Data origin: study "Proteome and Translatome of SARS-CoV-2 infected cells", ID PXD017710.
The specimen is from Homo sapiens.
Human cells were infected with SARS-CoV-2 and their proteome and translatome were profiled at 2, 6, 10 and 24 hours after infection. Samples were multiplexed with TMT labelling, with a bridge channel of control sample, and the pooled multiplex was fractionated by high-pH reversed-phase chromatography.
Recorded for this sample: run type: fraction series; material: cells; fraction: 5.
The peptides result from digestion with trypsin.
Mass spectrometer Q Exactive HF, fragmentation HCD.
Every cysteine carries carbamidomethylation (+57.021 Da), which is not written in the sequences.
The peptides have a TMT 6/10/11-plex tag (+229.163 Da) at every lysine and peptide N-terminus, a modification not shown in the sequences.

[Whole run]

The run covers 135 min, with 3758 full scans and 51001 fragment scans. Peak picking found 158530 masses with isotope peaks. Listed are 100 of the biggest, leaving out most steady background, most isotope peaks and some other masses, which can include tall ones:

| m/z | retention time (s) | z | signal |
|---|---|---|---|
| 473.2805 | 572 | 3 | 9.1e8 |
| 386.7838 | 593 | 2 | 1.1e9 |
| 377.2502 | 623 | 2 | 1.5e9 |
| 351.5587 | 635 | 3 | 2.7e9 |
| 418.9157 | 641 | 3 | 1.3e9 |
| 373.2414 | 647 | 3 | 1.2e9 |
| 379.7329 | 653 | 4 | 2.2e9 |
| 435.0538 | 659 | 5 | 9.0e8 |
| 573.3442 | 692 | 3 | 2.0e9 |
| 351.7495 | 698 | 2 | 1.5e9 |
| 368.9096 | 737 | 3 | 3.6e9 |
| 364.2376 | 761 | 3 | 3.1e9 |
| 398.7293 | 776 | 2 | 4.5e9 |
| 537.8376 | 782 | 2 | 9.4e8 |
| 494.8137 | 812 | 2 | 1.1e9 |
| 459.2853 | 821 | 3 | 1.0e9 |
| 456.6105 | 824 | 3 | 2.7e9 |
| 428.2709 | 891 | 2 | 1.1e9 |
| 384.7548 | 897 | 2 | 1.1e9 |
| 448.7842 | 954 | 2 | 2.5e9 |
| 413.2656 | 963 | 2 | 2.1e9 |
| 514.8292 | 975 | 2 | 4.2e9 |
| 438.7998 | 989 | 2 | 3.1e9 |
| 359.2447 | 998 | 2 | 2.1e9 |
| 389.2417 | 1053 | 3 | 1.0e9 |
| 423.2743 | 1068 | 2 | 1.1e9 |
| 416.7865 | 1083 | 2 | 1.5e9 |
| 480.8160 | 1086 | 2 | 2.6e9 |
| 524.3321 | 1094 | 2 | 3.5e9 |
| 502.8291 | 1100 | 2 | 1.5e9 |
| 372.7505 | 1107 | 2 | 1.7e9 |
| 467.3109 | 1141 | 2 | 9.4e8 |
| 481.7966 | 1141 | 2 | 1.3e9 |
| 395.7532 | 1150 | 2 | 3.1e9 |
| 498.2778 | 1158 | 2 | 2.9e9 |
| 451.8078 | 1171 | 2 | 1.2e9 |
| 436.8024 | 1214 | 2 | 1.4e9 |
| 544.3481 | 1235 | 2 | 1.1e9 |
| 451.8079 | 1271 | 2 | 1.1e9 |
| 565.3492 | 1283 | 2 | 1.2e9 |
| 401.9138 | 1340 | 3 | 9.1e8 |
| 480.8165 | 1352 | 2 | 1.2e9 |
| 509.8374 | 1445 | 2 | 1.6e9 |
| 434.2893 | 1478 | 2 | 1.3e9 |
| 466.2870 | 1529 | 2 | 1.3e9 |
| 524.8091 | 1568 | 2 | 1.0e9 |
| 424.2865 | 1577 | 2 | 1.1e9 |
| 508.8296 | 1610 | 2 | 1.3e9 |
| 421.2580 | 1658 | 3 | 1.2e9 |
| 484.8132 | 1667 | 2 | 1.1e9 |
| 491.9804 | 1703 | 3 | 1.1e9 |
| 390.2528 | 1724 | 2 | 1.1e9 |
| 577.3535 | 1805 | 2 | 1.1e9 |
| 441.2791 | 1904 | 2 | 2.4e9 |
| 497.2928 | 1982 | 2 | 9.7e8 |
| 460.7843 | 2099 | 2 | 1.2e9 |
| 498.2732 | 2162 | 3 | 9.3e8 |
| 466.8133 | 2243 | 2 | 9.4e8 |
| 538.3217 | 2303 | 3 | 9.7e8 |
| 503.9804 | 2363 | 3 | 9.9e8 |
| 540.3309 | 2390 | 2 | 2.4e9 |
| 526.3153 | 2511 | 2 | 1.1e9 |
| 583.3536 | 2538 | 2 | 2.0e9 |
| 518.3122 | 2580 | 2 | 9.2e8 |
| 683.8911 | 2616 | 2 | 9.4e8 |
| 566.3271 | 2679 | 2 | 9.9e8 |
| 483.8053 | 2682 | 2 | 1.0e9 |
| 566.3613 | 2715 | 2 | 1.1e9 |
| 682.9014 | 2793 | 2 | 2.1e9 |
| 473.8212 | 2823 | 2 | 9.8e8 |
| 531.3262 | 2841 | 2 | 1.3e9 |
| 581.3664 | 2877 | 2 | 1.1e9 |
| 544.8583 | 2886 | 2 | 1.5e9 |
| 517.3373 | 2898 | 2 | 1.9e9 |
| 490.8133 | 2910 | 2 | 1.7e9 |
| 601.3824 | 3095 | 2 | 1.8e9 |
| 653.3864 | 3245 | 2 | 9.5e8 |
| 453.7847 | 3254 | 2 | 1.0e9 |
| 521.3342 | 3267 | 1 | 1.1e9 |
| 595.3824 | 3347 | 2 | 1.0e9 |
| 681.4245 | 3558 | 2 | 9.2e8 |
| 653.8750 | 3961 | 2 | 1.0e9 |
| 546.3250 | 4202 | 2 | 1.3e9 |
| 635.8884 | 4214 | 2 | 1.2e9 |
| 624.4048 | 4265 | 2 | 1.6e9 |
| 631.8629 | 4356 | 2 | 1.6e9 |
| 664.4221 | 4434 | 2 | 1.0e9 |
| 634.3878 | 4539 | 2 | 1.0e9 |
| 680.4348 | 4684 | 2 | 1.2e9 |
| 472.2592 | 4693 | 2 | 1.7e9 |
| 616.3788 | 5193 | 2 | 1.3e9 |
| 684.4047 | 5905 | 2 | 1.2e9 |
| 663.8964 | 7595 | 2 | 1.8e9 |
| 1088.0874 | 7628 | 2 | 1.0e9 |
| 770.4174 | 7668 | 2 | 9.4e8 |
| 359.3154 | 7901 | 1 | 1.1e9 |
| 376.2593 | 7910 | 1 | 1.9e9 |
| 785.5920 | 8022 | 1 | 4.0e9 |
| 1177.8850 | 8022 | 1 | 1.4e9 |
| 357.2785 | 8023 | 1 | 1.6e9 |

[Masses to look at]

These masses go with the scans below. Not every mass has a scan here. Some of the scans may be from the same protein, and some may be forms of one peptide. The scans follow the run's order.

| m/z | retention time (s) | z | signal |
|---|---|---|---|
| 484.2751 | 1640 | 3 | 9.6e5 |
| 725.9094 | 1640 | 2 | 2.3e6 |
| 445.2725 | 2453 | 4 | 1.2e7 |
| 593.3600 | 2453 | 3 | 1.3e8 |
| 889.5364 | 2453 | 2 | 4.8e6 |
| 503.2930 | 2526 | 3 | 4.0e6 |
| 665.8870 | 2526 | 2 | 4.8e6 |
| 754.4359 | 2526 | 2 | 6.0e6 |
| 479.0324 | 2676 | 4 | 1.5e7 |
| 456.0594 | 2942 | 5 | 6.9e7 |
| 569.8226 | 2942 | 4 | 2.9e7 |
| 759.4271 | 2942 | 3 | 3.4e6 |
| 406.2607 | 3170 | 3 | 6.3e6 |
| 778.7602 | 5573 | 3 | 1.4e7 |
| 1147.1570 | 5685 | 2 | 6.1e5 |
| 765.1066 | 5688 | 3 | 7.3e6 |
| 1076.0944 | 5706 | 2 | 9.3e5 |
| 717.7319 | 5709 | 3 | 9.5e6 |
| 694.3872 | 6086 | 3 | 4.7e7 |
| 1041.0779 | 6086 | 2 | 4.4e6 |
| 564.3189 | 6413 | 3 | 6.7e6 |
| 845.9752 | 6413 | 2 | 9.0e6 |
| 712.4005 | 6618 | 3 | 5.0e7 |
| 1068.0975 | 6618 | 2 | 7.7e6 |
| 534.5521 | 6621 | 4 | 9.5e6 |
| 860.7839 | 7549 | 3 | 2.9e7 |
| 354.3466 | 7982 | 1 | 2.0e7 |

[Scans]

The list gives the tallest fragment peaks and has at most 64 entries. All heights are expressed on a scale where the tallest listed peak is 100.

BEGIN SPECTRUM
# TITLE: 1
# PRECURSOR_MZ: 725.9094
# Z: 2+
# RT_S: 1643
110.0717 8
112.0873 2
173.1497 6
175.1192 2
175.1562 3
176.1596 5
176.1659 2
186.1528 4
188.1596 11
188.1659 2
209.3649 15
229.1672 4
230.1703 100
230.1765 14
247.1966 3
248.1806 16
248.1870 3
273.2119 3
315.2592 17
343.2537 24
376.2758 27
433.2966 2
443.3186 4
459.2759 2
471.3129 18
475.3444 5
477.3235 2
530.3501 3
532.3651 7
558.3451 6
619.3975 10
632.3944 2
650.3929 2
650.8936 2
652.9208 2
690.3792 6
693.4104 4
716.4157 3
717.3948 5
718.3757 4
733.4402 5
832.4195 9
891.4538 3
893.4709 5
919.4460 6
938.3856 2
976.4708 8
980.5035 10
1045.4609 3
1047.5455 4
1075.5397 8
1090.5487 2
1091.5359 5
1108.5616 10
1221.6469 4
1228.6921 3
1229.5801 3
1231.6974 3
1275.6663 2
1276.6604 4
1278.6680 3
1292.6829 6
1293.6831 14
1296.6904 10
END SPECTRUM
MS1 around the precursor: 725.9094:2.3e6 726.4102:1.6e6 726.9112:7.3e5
First choice: IQSCNSGVK
Assignment confidence: 0.99
Source protein: PHD finger protein 3 (PHF3, Q92576)
Labelled peaks:
ion	m/z
tag ion	230.1703
a1	315.2592
b1	343.2537
y1	376.2758
a2	443.3186
b2	471.3129
y2	475.3444
a3	530.3501
y3	532.3651
b3	558.3451
y4	619.3975
a4	690.3792
y5-NH3	716.4157
parent-NH3(2+)	717.3948
b4	718.3757
y5	733.4402
b5	832.4195
a6	891.4538
y6	893.4709
b6	919.4460
b7	976.4708
y7	980.5035
a8	1047.5455
b8	1075.5397
y8-H2O	1090.5487
y8-NH3	1091.5359
y8	1108.5616

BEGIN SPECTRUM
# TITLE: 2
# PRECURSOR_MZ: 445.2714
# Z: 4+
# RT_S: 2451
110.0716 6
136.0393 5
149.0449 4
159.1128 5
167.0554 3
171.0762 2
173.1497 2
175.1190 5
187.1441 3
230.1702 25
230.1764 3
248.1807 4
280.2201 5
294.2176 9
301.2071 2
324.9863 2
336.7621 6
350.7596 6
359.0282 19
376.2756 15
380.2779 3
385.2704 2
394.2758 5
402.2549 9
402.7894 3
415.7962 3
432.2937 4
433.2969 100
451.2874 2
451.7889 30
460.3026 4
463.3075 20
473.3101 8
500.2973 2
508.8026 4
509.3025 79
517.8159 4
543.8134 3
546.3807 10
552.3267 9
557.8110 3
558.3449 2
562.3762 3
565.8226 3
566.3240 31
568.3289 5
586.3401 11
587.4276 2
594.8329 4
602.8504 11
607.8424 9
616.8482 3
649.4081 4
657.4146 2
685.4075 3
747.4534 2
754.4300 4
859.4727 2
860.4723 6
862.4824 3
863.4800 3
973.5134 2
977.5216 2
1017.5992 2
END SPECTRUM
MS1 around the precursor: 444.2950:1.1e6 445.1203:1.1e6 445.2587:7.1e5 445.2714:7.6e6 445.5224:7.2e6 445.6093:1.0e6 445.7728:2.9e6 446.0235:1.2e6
First choice: KLSDDNTIGK
Assignment confidence: 0.99
Source protein: Spectrin alpha chain, non-erythrocytic 1 (SPTAN1, Q13813)
Labelled peaks:
ion	m/z
tag ion	230.1702
b1(2+)	294.2176
b2(2+)	350.7596
y1	376.2756
b3-H2O(2+)	385.2704
b3(2+)	394.2758
y2	433.2969
b4(2+)	451.7889
b5-H2O(2+)	500.2973
b5(2+)	509.3025
y3	546.3807
b6-NH3(2+)	557.8110
b6(2+)	566.3240
b1	587.4276
b7-H2O(2+)	607.8424
b7(2+)	616.8482
y6-NH3	859.4727
y7-H2O	973.5134
b5	1017.5992

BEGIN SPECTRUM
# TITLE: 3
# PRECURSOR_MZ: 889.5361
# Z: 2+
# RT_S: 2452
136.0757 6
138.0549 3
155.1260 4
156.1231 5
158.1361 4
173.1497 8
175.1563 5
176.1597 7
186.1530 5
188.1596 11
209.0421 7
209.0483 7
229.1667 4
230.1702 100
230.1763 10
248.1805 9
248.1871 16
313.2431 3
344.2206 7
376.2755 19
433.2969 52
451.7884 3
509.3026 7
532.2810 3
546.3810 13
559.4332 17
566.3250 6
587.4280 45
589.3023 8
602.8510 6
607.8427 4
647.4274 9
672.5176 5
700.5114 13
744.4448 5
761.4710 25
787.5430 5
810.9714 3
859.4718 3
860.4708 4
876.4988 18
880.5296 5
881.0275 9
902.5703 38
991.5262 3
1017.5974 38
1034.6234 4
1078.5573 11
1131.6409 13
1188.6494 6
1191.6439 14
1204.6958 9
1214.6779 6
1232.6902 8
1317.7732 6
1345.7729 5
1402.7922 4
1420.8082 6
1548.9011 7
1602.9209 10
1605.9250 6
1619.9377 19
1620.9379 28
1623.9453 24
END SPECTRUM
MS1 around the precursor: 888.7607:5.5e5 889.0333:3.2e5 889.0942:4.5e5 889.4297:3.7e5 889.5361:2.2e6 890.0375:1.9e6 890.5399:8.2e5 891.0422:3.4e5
The same neutral mass as scan 2, in a different charge state and at about the same time. Shared peaks include that scan's b1, b5, b5(2+), b6(2+), y1, y2 and y3.
First choice: KLSDDNTIGK
Assignment confidence: 0.99
Source protein: Spectrin alpha chain, non-erythrocytic 1 (SPTAN1, Q13813)
Labelled peaks:
ion	m/z
tag ion	230.1702
y1	376.2755
y2	433.2969
b5(2+)	509.3026
y3	546.3810
a1	559.4332
b6(2+)	566.3250
b1	587.4280
b7-H2O(2+)	607.8427
y4	647.4274
a2	672.5176
b2	700.5114
y5-NH3	744.4448
y5	761.4710
b3	787.5430
y6-NH3	859.4718
y6-NH3+i	860.4708
y6	876.4988
parent-H2O(2+)	880.5296
parent-NH3(2+)	881.0275
b4	902.5703
y7	991.5262
b5	1017.5974
y8	1078.5573
b6	1131.6409
y9	1191.6439
a7	1204.6958
b7-H2O	1214.6779
b7	1232.6902
a8	1317.7732
b8	1345.7729
b9	1402.7922

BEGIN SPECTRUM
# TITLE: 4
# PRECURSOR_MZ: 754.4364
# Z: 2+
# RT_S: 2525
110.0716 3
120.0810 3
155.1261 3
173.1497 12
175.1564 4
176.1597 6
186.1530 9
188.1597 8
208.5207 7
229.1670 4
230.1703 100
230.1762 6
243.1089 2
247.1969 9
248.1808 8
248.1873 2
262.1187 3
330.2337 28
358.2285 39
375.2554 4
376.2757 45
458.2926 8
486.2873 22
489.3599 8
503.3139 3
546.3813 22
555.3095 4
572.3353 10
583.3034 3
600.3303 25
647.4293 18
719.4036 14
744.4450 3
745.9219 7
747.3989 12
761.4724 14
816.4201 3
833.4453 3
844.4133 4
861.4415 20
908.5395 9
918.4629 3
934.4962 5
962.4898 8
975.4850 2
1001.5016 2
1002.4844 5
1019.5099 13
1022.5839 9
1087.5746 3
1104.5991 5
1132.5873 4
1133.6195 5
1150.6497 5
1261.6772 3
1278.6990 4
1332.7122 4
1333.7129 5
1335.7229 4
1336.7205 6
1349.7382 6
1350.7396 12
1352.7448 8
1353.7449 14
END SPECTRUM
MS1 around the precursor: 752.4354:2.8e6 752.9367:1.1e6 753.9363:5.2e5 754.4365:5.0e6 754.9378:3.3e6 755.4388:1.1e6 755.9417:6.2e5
First choice: QQNFNTGIK
Assignment confidence: 0.99
Source protein: Spectrin alpha chain, non-erythrocytic 1 (SPTAN1, Q13813)
Labelled peaks:
ion	m/z
Imm-F	120.0810
tag ion	230.1703
int. QN	243.1089
int. NF	262.1187
a1	330.2337
b1	358.2285
y1	376.2757
a2	458.2926
b2	486.2873
y2	489.3599
y3	546.3813
a3	572.3353
b3-NH3	583.3034
b3	600.3303
y4	647.4293
a4	719.4036
y5-NH3	744.4450
parent-NH3(2+)	745.9219
b4	747.3989
y5	761.4724
a5	833.4453
b5-NH3	844.4133
b5	861.4415
y6	908.5395
a6	934.4962
b6	962.4898
b7-H2O	1001.5016
b7-NH3	1002.4844
b7	1019.5099
y7	1022.5839
a8	1104.5991
b8	1132.5873
y8-NH3	1133.6195
y8	1150.6497

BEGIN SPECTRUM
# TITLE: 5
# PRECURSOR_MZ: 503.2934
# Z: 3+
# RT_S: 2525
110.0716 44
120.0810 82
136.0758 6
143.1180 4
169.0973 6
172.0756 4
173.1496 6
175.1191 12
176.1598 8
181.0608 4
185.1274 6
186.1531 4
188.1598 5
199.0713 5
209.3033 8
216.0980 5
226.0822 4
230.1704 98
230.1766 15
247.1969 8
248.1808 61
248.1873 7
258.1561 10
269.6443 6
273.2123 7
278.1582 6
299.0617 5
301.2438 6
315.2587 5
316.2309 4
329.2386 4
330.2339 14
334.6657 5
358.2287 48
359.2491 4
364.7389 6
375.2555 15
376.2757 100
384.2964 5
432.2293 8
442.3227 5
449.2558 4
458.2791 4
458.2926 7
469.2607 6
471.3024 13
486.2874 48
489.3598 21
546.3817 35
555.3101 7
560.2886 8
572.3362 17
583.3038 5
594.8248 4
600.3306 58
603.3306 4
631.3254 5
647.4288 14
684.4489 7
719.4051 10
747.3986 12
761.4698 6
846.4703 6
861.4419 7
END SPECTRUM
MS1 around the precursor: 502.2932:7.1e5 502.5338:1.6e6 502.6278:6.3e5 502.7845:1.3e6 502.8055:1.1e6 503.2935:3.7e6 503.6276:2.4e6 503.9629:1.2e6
Same neutral mass as scan 4, at another charge and at about the same time. Shared peaks include that scan's b3, b4, b5, y1, y2, y3, y4 and y5.
First choice: QQNFNTGIK
Assignment confidence: 0.99
Source protein: Spectrin alpha chain, non-erythrocytic 1 (SPTAN1, Q13813)
Labelled peaks:
ion	m/z
Imm-F	120.0810
int. NT	216.0980
tag ion	230.1704
a1	330.2339
b1	358.2287
y1-NH3	359.2491
y1	376.2757
a2	458.2926
b2-NH3	469.2607
b2	486.2874
y2	489.3598
y3	546.3817
a3	572.3362
b3-NH3	583.3038
b3	600.3306
y4	647.4288
a4	719.4051
b4	747.3986
y5	761.4698
b5	861.4419

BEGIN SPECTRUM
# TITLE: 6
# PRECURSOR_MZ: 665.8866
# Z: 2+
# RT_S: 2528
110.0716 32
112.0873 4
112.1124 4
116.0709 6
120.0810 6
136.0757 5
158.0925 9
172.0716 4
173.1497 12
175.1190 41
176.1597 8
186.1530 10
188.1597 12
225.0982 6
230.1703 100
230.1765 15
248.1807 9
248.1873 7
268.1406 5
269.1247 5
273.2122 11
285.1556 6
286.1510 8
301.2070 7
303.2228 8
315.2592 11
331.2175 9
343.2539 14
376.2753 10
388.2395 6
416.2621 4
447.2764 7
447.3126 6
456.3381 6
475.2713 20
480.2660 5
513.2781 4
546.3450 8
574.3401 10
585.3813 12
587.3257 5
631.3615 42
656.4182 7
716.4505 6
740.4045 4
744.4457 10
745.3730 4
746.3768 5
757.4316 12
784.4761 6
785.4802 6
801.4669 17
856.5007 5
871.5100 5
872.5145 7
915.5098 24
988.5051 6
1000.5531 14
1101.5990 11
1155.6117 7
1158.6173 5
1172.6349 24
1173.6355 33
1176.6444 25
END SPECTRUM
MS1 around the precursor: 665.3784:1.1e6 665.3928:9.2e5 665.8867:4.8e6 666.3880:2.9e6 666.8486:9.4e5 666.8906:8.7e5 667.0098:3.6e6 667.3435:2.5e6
First choice: TGSVGIGNLQR
Assignment confidence: 0.99
Source protein: Plakophilin-4 (PKP4, Q99569)
Labelled peaks:
ion	m/z
Imm-R-NH3	112.0873
y1-NH3	158.0925
y1	175.1190
tag ion	230.1703
int. IGN	285.1556
y2-NH3	286.1510
a1	303.2228
b1	331.2175
b2	388.2395
y3	416.2621
a3	447.2764
b3	475.2713
y4-NH3	513.2781
a4	546.3450
b4	574.3401
y5	587.3257
b5	631.3615
a6	716.4505
y7-NH3	740.4045
b6	744.4457
y7	757.4316
b7	801.4669
y8	856.5007
b8	915.5098
y10	1000.5531

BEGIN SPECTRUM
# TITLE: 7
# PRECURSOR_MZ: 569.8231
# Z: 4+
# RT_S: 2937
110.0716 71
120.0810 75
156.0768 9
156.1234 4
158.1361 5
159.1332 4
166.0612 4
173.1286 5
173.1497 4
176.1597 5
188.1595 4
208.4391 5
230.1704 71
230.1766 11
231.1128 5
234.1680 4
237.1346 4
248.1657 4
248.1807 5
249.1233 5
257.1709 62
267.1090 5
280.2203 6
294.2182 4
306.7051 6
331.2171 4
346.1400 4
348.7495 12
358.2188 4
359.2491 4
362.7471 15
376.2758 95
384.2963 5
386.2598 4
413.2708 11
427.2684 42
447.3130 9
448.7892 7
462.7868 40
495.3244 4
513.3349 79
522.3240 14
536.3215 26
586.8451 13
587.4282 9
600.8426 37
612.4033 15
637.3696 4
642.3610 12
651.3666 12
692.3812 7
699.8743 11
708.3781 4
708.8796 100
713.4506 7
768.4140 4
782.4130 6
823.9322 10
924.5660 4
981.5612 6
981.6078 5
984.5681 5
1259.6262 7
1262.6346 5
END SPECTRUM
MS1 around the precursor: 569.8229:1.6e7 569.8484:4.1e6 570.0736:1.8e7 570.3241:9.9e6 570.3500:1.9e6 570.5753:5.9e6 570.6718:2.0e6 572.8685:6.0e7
First choice: KHEAFETDFTVHK
Assignment confidence: 0.99
Source protein: Spectrin alpha chain, non-erythrocytic 1 (SPTAN1, Q13813)
Labelled peaks:
ion	m/z
Imm-H	110.0716
Imm-F	120.0810
tag ion	230.1704
int. FT-H2O	231.1128
int. VH	237.1346
int. FT	249.1233
y2(2+)	257.1709
int. HE	267.1090
b1(2+)	294.2182
y3(2+)	306.7051
y1-NH3	359.2491
b2(2+)	362.7471
y1	376.2758
b3(2+)	427.2684
b4(2+)	462.7868
y2-H2O	495.3244
y2	513.3349
b5(2+)	536.3215
b1	587.4282
b6(2+)	600.8426
y3	612.4033
b7-H2O(2+)	642.3610
b7(2+)	651.3666
b8-H2O(2+)	699.8743
b8(2+)	708.8796
y4	713.4506
b9(2+)	782.4130
b10-H2O(2+)	823.9322
b4	924.5660

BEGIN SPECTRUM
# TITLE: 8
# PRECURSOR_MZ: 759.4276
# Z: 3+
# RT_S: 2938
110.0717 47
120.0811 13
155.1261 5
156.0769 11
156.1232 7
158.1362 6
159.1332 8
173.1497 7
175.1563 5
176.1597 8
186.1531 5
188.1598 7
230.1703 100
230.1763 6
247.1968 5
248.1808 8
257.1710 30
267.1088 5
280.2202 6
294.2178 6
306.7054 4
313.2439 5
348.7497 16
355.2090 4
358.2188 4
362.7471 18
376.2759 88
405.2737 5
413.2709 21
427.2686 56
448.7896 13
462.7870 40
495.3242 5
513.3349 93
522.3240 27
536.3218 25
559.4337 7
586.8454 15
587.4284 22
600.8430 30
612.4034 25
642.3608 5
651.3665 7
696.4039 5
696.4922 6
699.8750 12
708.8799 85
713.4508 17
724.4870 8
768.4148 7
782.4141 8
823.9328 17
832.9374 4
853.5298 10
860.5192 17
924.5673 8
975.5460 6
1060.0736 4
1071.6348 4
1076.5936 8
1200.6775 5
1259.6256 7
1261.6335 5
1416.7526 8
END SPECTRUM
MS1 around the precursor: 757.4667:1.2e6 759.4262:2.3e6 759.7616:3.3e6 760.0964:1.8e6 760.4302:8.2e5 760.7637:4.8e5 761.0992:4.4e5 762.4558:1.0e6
The same neutral mass as scan 7, at another charge and at about the same time. The peaks in common include that scan's b8(2+), b9(2+), y1, y2, y2(2+), y3, y3(2+) and y4.
First choice: KHEAFETDFTVHK
Assignment confidence: 0.99
Source protein: Spectrin alpha chain, non-erythrocytic 1 (SPTAN1, Q13813)
Labelled peaks:
ion	m/z
Imm-H	110.0717
Imm-F	120.0811
tag ion	230.1703
y2(2+)	257.1710
int. HE	267.1088
b1(2+)	294.2178
y3(2+)	306.7054
b2(2+)	362.7471
y1	376.2759
b3(2+)	427.2686
b4(2+)	462.7870
y2-H2O	495.3242
y2	513.3349
b5(2+)	536.3218
a1	559.4337
b1	587.4284
b6(2+)	600.8430
y3	612.4034
b7-H2O(2+)	642.3608
b7(2+)	651.3665
a2	696.4922
b8-H2O(2+)	699.8750
b8(2+)	708.8799
y4	713.4508
b2	724.4870
b9(2+)	782.4141
b10-H2O(2+)	823.9328
b10(2+)	832.9374
b3	853.5298
y5	860.5192
b4	924.5673
y6	975.5460
b5	1071.6348
y7	1076.5936
b6	1200.6775
b8	1416.7526

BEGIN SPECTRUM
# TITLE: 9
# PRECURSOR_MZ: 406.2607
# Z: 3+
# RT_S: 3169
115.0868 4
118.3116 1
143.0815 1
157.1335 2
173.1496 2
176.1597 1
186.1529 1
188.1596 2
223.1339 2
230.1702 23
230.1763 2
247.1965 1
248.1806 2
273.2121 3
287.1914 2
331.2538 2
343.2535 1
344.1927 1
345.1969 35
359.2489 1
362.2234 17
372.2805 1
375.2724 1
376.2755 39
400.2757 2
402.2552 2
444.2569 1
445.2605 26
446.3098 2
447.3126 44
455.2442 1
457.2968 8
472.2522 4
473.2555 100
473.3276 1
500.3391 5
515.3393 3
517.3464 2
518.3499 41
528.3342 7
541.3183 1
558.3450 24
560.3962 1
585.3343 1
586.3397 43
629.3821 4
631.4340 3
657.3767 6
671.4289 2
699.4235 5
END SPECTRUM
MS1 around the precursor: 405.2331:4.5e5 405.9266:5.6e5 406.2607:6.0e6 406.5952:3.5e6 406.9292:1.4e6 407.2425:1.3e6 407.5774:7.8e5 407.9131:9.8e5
First choice: DQLLAAK
Assignment confidence: 0.99
Source protein: Spectrin alpha chain, non-erythrocytic 1 (SPTAN1, Q13813)
Labelled peaks:
ion	m/z
int. AA-CO	115.0868
int. AA	143.0815
tag ion	230.1702
b1	345.1969
y1-NH3	359.2489
y1	376.2755
a2	445.2605
y2	447.3126
b2-H2O	455.2442
b2	473.2555
y3-H2O	500.3391
y3	518.3499
a3	558.3450
b3	586.3397
y4	631.4340
a4	671.4289
b4	699.4235

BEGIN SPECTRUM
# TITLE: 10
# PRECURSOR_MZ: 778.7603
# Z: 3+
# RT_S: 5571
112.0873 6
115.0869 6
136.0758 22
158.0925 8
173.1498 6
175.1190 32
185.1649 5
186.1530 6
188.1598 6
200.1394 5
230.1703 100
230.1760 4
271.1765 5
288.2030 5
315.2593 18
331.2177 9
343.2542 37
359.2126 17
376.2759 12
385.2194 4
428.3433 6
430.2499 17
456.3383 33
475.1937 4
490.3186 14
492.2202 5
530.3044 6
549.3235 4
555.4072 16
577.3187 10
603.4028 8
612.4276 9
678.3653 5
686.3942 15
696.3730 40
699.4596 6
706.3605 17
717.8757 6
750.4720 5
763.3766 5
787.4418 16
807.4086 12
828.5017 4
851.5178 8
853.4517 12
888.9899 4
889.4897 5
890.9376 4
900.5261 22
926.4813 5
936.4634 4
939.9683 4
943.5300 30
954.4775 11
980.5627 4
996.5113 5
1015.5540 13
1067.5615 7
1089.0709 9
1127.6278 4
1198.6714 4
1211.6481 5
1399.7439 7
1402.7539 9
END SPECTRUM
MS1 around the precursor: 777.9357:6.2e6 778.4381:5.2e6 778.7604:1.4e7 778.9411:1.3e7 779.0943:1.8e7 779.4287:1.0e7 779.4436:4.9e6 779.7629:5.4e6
First choice: LLVGSEDYGRDLTGVQNLR
Assignment confidence: 0.99
Source protein: Spectrin alpha chain, non-erythrocytic 1 (SPTAN1, Q13813)
Labelled peaks:
ion	m/z
Imm-R-NH3	112.0873
Imm-Y	136.0758
y1-NH3	158.0925
y1	175.1190
tag ion	230.1703
y2-NH3	271.1765
y2	288.2030
a1	315.2593
b1	343.2542
y3-NH3	385.2194
a2	428.3433
b2	456.3383
int. DYGR	492.2202
y4	530.3044
b3	555.4072
b4	612.4276
y6	686.3942
y12(2+)	696.3730
b5	699.4596
b11(2+)	717.8757
y7	787.4418
b6	828.5017
b14(2+)	853.4517
y8	900.5261
y17(2+)	939.9683
b7	943.5300
y18(2+)	996.5113
y9	1015.5540
y11-NH3	1211.6481

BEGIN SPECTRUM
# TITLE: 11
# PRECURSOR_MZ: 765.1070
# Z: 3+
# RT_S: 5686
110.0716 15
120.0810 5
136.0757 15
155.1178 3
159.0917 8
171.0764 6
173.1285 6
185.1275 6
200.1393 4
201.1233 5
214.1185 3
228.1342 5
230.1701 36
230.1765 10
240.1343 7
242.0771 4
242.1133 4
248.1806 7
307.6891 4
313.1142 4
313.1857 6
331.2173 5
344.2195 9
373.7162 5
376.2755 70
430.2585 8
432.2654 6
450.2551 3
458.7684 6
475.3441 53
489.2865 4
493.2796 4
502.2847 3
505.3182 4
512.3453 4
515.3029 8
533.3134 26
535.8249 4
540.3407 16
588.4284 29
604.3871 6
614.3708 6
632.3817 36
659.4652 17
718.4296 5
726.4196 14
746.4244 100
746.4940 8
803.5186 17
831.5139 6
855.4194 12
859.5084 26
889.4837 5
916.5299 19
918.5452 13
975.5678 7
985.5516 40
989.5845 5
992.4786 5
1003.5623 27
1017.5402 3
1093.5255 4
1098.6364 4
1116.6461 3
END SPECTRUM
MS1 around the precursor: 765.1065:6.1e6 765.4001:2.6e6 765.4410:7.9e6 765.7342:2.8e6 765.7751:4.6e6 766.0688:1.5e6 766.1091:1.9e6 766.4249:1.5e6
First choice: TTTVNIGSISTADGSALVK
Assignment confidence: 0.99
Source protein: Exosome complex component RRP43 (EXOSC8, Q96B26)
Labelled peaks:
ion	m/z
int. TV-CO	173.1285
int. AL	185.1275
int. NI-CO	200.1393
int. TV	201.1233
int. VN	214.1185
int. NI	228.1342
tag ion	230.1701
b1	331.2173
y1	376.2755
b2	432.2654
y2	475.3441
a3	505.3182
b3-H2O	515.3029
b3	533.3134
y3	588.4284
a4	604.3871
b4-H2O	614.3708
b4	632.3817
y4	659.4652
a5	718.4296
b5	746.4244
y5	746.4940
y6	803.5186
a6	831.5139
b6	859.5084
b7	916.5299
y7	918.5452
a8	975.5678
b8-H2O	985.5516
y8	989.5845
b8	1003.5623
b9-H2O	1098.6364
b9	1116.6461

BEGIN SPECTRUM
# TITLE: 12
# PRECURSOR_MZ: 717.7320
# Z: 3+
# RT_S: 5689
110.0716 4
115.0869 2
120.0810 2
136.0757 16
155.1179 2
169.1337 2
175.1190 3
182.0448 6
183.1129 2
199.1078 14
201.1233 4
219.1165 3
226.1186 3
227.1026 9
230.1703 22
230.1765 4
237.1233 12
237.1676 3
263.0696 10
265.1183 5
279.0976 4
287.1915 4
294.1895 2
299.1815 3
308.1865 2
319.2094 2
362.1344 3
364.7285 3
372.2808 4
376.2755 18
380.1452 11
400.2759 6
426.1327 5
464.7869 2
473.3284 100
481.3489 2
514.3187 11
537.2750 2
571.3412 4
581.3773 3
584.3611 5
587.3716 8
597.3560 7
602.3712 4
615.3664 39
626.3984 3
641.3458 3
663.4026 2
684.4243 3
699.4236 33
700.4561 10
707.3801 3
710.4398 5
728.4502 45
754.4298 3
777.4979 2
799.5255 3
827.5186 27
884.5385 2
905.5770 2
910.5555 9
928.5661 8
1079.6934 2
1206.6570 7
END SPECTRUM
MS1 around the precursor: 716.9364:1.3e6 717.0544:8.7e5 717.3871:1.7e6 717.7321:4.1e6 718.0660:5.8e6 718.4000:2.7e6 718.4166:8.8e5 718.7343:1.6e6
First choice: GINTLVTYDM(ox)VPEPK
Assignment confidence: 0.99
Source protein: Cytochrome c oxidase subunit 5A, mitochondrial (COX5A, P20674)
Labelled peaks:
ion	m/z
Imm-Y	136.0757
int. VT-H2O	183.1129
int. PE-CO	199.1078
int. VT	201.1233
int. PE	227.1026
tag ion	230.1703
int. TY-CO	237.1233
y2(2+)	237.1676
int. DM(ox)	263.0696
int. TY	265.1183
int. YD	279.0976
b1	287.1915
int. TYD-H2O	362.1344
a2	372.2808
y1	376.2755
int. TYD	380.1452
b2	400.2759
int. YDM(ox)	426.1327
y2	473.3284
b3	514.3187
y3-H2O	584.3611
a4	587.3716
b4-H2O	597.3560
y3	602.3712
b4	615.3664
y4	699.4236
a5	700.4561
b5-H2O	710.4398
b5	728.4502
a6	799.5255
b6	827.5186
b7-H2O	910.5555
b7	928.5661
b9	1206.6570

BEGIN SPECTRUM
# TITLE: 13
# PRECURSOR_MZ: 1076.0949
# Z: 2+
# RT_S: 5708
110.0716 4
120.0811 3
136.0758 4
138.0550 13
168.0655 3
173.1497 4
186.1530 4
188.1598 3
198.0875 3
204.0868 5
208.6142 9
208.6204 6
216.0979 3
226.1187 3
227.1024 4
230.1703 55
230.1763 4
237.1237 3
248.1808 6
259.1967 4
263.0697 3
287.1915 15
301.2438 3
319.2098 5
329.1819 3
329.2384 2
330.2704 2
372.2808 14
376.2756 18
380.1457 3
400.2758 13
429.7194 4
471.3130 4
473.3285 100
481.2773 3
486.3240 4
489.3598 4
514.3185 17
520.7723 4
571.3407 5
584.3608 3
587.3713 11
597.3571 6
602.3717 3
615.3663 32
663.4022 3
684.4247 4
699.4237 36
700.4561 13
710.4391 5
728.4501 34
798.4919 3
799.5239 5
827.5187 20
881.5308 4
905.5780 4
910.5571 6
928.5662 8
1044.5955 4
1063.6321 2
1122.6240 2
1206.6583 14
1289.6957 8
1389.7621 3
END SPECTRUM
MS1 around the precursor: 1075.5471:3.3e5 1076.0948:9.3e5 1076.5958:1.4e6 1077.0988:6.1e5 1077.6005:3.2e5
Same neutral mass as scan 12, in a different charge state and at about the same time. Recurring here: that scan's b5, b6, b7, b9, y1, y2, y3 and y4.
First choice: GINTLVTYDM(ox)VPEPK
Assignment confidence: 0.99
Source protein: Cytochrome c oxidase subunit 5A, mitochondrial (COX5A, P20674)
Labelled peaks:
ion	m/z
Imm-Y	136.0758
int. NT-H2O	198.0875
int. NT	216.0979
int. PE	227.1024
tag ion	230.1703
a1	259.1967
int. DM(ox)	263.0697
b1	287.1915
int. INT	329.1819
a2	372.2808
y1	376.2756
int. TYD	380.1457
b2	400.2758
y2	473.3285
a3	486.3240
b3	514.3185
y3-H2O	584.3608
a4	587.3713
b4-H2O	597.3571
y3	602.3717
b4	615.3663
y4	699.4237
a5	700.4561
b5-H2O	710.4391
b5	728.4501
y5	798.4919
a6	799.5239
b6	827.5187
y6-CH4SO	881.5308
b7-H2O	910.5571
b7	928.5662
b9	1206.6583
b10-CH4SO	1289.6957

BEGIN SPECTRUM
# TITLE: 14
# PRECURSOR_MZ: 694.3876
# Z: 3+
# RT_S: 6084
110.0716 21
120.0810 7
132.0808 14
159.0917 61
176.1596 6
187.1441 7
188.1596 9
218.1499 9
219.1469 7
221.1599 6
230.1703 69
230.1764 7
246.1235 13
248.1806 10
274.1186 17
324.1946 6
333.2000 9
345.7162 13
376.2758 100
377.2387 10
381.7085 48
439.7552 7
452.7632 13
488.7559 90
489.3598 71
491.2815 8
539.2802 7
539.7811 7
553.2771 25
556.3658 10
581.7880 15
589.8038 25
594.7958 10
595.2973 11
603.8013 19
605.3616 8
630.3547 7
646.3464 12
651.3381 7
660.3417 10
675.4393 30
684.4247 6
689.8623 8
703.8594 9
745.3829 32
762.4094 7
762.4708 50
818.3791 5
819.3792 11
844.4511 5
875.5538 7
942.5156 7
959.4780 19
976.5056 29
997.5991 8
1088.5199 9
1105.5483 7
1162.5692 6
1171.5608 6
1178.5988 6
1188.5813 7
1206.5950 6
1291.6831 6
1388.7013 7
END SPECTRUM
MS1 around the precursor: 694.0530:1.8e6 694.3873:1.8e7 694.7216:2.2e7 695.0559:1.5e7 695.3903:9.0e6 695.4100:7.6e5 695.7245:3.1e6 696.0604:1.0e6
First choice: FNRDVDETISWIK
Assignment confidence: 0.99
Source protein: Spectrin alpha chain, non-erythrocytic 1 (SPTAN1, Q13813)
Labelled peaks:
ion	m/z
Imm-F	120.0810
Imm-W	159.0917
tag ion	230.1703
int. SW-CO	246.1235
int. SW	274.1186
b3(2+)	324.1946
y1	376.2758
b1	377.2387
b4(2+)	381.7085
b6(2+)	488.7559
y2	489.3598
b2	491.2815
b7(2+)	553.2771
b8-H2O(2+)	594.7958
b8-H2O(2+)+i	595.2973
b8(2+)	603.8013
b3-NH3	630.3547
b9-H2O(2+)	651.3381
b9(2+)	660.3417
y3	675.4393
b10(2+)	703.8594
b4-NH3	745.3829
b4	762.4094
y4	762.4708
b5-NH3	844.4511
y5	875.5538
b6-NH3	959.4780
b6	976.5056
b7-NH3	1088.5199
b7	1105.5483
a8	1178.5988
b8-H2O	1188.5813
b8	1206.5950
b10-H2O	1388.7013

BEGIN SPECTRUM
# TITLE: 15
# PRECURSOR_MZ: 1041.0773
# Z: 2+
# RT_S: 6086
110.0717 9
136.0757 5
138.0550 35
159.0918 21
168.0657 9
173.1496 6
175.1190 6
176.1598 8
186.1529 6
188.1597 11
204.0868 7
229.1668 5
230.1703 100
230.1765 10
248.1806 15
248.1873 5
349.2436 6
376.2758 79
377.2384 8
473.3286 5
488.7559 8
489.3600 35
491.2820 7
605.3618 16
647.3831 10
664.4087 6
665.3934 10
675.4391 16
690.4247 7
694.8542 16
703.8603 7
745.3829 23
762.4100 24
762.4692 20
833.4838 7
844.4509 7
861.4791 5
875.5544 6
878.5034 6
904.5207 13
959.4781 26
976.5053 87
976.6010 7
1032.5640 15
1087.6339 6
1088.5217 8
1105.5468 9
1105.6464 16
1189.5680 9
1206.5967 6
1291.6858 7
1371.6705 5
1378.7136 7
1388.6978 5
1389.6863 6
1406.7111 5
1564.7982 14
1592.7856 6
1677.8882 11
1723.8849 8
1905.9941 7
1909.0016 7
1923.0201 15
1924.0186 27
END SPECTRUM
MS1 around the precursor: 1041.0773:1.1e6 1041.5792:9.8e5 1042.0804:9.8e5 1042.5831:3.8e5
Same neutral mass as scan 14, in a different charge state and at about the same time. Recurring here: that scan's b7, b8, b10(2+), y1, y2, y3, y4 and y5.
First choice: FNRDVDETISWIK
Assignment confidence: 0.99
Source protein: Spectrin alpha chain, non-erythrocytic 1 (SPTAN1, Q13813)
Labelled peaks:
ion	m/z
Imm-W	159.0918
tag ion	230.1703
a1	349.2436
y1	376.2758
b1	377.2384
b6(2+)	488.7559
y2	489.3600
b2	491.2820
b3	647.3831
y3	675.4391
b10-H2O(2+)	694.8542
b10(2+)	703.8603
b4-NH3	745.3829
b4	762.4100
y4	762.4692
a5	833.4838
b5-NH3	844.4509
b5	861.4791
y5	875.5544
b6-NH3	959.4781
b6	976.5053
y6	976.6010
parent-NH3(2+)	1032.5640
y7-H2O	1087.6339
b7-NH3	1088.5217
b7	1105.5468
y7	1105.6464
b8-NH3	1189.5680
b8	1206.5967
a10	1378.7136
b10-H2O	1388.6978
b10-NH3	1389.6863
b10	1406.7111
a11	1564.7982
b11	1592.7856

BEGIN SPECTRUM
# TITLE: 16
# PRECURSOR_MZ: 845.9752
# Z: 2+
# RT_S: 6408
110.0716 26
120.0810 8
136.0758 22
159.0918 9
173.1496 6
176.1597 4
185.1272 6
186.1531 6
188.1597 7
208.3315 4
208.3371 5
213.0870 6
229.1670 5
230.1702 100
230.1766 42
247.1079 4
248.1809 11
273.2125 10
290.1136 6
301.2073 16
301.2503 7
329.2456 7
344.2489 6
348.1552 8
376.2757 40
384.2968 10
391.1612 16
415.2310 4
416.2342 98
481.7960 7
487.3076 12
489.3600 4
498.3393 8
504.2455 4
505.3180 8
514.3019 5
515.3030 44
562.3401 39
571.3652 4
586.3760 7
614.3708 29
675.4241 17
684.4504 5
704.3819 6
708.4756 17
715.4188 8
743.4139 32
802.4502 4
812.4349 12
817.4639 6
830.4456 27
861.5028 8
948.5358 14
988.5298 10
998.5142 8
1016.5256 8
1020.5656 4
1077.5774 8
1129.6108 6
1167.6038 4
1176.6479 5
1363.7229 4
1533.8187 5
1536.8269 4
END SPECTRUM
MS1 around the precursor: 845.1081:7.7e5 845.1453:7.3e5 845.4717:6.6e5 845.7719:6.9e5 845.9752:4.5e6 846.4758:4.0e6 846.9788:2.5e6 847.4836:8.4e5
First choice: ADVVESWIGEK
Assignment confidence: 0.99
Source protein: Spectrin alpha chain, non-erythrocytic 1 (SPTAN1, Q13813)
Labelled peaks:
ion	m/z
Imm-W	159.0918
tag ion	230.1702
a1	273.2125
b1	301.2073
y1	376.2757
b2	416.2342
a3	487.3076
y2	505.3180
b3	515.3030
y3	562.3401
a4	586.3760
b4	614.3708
y4	675.4241
a5	715.4188
b5	743.4139
a6	802.4502
b6-H2O	812.4349
b6	830.4456
y5	861.5028
y6	948.5358
a7	988.5298
b7-H2O	998.5142
b7	1016.5256
y7	1077.5774
b8	1129.6108
y8	1176.6479

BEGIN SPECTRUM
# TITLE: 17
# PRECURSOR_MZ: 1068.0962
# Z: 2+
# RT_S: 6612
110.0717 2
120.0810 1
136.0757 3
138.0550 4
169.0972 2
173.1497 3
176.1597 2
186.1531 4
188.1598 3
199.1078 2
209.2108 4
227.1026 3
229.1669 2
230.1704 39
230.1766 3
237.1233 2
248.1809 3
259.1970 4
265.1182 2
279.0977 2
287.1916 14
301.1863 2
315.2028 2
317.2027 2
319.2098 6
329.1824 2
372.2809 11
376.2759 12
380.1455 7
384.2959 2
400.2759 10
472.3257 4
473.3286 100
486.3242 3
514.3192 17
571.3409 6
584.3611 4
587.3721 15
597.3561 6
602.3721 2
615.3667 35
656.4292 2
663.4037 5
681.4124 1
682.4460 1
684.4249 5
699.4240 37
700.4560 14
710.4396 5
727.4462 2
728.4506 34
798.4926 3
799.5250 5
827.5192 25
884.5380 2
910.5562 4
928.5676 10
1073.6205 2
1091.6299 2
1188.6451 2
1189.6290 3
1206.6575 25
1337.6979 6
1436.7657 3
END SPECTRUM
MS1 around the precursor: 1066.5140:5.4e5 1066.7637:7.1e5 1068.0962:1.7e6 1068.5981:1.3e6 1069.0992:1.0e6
Against scan 12, the neutral mass is about 16.00 Da lighter. Shared peaks include scan 12's b5, b6, b7, b9, y1, y2, y3 and y4.
First choice: GINTLVTYDMVPEPK
Assignment confidence: 0.99
Source protein: Cytochrome c oxidase subunit 5A, mitochondrial (COX5A, P20674)
Labelled peaks:
ion	m/z
Imm-Y	136.0757
int. PE-CO	199.1078
int. PE	227.1026
tag ion	230.1704
int. TY-CO	237.1233
a1	259.1970
int. TY	265.1182
int. YD	279.0977
b1	287.1916
int. INT	329.1824
a2	372.2809
y1	376.2759
int. TYD	380.1455
b2	400.2759
y2	473.3286
a3	486.3242
b3	514.3192
y3-H2O	584.3611
a4	587.3721
b4-H2O	597.3561
y3	602.3721
b4	615.3667
y4-H2O	681.4124
y4	699.4240
a5	700.4560
b5-H2O	710.4396
b5	728.4506
y5	798.4926
a6	799.5250
b6	827.5192
b7-H2O	910.5562
b7	928.5676
b8-H2O	1073.6205
b8	1091.6299
b9-H2O	1188.6451
b9-NH3	1189.6290
b9	1206.6575
b10	1337.6979
b11	1436.7657

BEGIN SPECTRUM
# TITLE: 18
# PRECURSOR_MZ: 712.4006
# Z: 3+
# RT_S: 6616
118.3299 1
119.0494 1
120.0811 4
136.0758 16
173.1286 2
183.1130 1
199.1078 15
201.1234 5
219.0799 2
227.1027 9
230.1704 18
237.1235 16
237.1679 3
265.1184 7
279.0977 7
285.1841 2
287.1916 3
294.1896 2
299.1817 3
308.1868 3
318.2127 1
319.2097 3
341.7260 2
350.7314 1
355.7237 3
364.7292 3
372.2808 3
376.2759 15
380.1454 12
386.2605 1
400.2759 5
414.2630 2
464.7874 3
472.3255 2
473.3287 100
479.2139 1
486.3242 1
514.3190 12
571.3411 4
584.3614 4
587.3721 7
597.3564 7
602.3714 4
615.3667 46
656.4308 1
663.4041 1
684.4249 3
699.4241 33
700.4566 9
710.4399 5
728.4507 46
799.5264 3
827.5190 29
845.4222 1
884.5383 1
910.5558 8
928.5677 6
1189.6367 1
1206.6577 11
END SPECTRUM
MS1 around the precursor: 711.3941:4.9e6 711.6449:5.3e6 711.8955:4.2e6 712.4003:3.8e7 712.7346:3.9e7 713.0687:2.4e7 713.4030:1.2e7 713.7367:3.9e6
Same neutral mass as scan 17, in a different charge state and at about the same time. The peaks in common include scan 17's b5, b6, b7, b9, y1, y2, y3 and y4.
First choice: GINTLVTYDMVPEPK
Assignment confidence: 0.99
Source protein: Cytochrome c oxidase subunit 5A, mitochondrial (COX5A, P20674)
Labelled peaks:
ion	m/z
Imm-Y	136.0758
int. VT-CO	173.1286
int. VT-H2O	183.1130
int. PE-CO	199.1078
int. VT	201.1234
int. PE	227.1027
tag ion	230.1704
int. TY-CO	237.1235
y2(2+)	237.1679
int. TY	265.1184
int. YD	279.0977
b1	287.1916
a2	372.2808
y1	376.2759
int. TYD	380.1454
b2	400.2759
y2	473.3287
int. VTYD	479.2139
a3	486.3242
b3	514.3190
y3-H2O	584.3614
a4	587.3721
b4-H2O	597.3564
y3	602.3714
b4	615.3667
y4	699.4241
a5	700.4566
b5-H2O	710.4399
b5	728.4507
a6	799.5264
b6	827.5190
b7-H2O	910.5558
b7	928.5677
b9-NH3	1189.6367
b9	1206.6577

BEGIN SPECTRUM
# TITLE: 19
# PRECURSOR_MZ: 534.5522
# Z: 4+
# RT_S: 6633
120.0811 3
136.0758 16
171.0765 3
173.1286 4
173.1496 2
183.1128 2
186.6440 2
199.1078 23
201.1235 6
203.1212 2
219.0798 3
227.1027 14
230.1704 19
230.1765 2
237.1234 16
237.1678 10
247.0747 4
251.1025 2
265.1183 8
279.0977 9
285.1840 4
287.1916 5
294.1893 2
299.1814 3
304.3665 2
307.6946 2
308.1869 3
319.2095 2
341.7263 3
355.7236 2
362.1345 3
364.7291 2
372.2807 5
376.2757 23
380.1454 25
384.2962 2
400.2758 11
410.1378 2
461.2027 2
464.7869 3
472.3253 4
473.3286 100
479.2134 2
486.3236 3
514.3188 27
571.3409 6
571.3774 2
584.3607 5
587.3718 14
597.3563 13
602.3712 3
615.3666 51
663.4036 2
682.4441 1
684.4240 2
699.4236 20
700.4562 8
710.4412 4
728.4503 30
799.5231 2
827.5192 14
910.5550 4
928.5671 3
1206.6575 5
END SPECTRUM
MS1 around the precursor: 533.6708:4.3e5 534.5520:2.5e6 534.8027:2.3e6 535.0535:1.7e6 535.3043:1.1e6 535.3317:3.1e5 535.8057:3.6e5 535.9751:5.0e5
The same neutral mass as scan 18, at another charge and at about the same time. Shared peaks include scan 18's b6, b7, b9, y1, y2, y2(2+), y3 and y4.
First choice: GINTLVTYDMVPEPK
Assignment confidence: 0.99
Source protein: Cytochrome c oxidase subunit 5A, mitochondrial (COX5A, P20674)
Labelled peaks:
ion	m/z
Imm-Y	136.0758
int. VT-CO	173.1286
int. VT-H2O	183.1128
int. PE-CO	199.1078
int. VT	201.1235
int. DM-CO	219.0798
int. PE	227.1027
tag ion	230.1704
int. TY-CO	237.1234
y2(2+)	237.1678
int. DM	247.0747
int. YD-CO	251.1025
int. TY	265.1183
int. YD	279.0977
b1	287.1916
int. TYD-H2O	362.1345
a2	372.2807
y1	376.2757
int. TYD	380.1454
b2	400.2758
int. YDM	410.1378
y2	473.3286
int. VTYD	479.2134
a3	486.3236
b3	514.3188
y3-H2O	584.3607
a4	587.3718
b4-H2O	597.3563
y3	602.3712
b4	615.3666
y4	699.4236
a5	700.4562
b5-H2O	710.4412
b5	728.4503
a6	799.5231
b6	827.5192
b7-H2O	910.5550
b7	928.5671
b9	1206.6575

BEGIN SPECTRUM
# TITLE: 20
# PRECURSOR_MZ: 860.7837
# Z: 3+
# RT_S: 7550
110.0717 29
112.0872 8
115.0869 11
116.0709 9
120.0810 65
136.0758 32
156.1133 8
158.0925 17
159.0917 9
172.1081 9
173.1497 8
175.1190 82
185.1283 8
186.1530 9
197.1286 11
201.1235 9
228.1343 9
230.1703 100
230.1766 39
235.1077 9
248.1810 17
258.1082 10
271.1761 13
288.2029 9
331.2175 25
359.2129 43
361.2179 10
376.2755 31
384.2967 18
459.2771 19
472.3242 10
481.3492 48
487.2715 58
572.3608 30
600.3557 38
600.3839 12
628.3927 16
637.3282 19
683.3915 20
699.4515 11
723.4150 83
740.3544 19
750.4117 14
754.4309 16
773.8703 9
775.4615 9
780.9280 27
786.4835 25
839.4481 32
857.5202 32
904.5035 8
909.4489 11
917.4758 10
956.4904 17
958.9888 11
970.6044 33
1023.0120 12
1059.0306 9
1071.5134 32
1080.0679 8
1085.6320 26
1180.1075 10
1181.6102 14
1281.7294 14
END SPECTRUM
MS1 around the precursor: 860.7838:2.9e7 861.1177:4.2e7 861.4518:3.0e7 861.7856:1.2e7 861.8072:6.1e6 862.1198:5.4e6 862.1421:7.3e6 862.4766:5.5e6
First choice: EQLM(ox)ASDDFGRDLASVQALLR
Assignment confidence: 0.99
Source protein: Spectrin alpha chain, non-erythrocytic 1 (SPTAN1, Q13813)
Labelled peaks:
ion	m/z
Imm-R-NH3	112.0872
Imm-F	120.0810
y1-NH3	158.0925
y1	175.1190
int. LA	185.1283
int. VQ	228.1343
tag ion	230.1703
y2-NH3	271.1761
y2	288.2029
a1	331.2175
b1	359.2129
a2	459.2771
y4	472.3242
b2	487.2715
a3	572.3608
b3	600.3557
y5	600.3839
b4-CH4SO	683.3915
y6	699.4515
y13(2+)	723.4150
b5-CH4SO	754.4309
y14(2+)	780.9280
y7	786.4835
parent-CH4SO(3+)	839.4481
y8	857.5202
y17(2+)	917.4758
b7-CH4SO	956.4904
y9	970.6044
b8-CH4SO	1071.5134
y10	1085.6320
y12-NH3	1281.7294

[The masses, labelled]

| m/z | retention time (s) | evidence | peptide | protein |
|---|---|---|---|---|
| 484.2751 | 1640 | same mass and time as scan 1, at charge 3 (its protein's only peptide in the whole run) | IQSCNSGVK | PHF3 (rests on one peptide) |
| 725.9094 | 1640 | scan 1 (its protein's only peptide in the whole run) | IQSCNSGVK | PHF3 (rests on one peptide) |
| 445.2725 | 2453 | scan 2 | KLSDDNTIGK | SPTAN1 |
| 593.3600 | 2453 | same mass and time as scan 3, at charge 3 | KLSDDNTIGK | SPTAN1 |
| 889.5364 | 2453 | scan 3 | KLSDDNTIGK | SPTAN1 |
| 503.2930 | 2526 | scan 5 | QQNFNTGIK | SPTAN1 |
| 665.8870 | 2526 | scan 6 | TGSVGIGNLQR | PKP4 |
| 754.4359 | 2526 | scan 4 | QQNFNTGIK | SPTAN1 |
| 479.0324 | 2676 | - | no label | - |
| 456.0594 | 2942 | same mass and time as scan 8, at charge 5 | KHEAFETDFTVHK | SPTAN1 |
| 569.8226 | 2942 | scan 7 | KHEAFETDFTVHK | SPTAN1 |
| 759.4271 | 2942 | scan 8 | KHEAFETDFTVHK | SPTAN1 |
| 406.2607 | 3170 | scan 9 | DQLLAAK | SPTAN1 |
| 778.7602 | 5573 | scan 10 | LLVGSEDYGRDLTGVQNLR | SPTAN1 |
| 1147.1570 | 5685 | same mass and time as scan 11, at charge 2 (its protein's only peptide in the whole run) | TTTVNIGSISTADGSALVK | EXOSC8 (rests on one peptide) |
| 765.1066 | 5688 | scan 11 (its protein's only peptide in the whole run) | TTTVNIGSISTADGSALVK | EXOSC8 (rests on one peptide) |
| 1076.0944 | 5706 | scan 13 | GINTLVTYDM(ox)VPEPK | COX5A |
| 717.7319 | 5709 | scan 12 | GINTLVTYDM(ox)VPEPK | COX5A |
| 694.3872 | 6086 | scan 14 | FNRDVDETISWIK | SPTAN1 |
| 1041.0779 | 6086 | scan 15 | FNRDVDETISWIK | SPTAN1 |
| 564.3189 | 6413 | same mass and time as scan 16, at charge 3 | ADVVESWIGEK | SPTAN1 |
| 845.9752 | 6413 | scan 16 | ADVVESWIGEK | SPTAN1 |
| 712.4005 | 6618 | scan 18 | GINTLVTYDMVPEPK | COX5A |
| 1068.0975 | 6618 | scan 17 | GINTLVTYDMVPEPK | COX5A |
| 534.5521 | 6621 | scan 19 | GINTLVTYDMVPEPK | COX5A |
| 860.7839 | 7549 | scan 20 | EQLM(ox)ASDDFGRDLASVQALLR | SPTAN1 |
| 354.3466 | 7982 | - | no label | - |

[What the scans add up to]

- Scans 2, 3, 4, 5, 7, 8, 9, 10, 14, 15, 16 and 20: 8 peptides of Spectrin alpha chain, non-erythrocytic 1 (SPTAN1, Q13813). These scans cover residues 260-272, 275-295, 1660-1668, 1785-1803, 1829-1838, 1911-1923, 1985-1995 and 2041-2047 of its 2472 residues.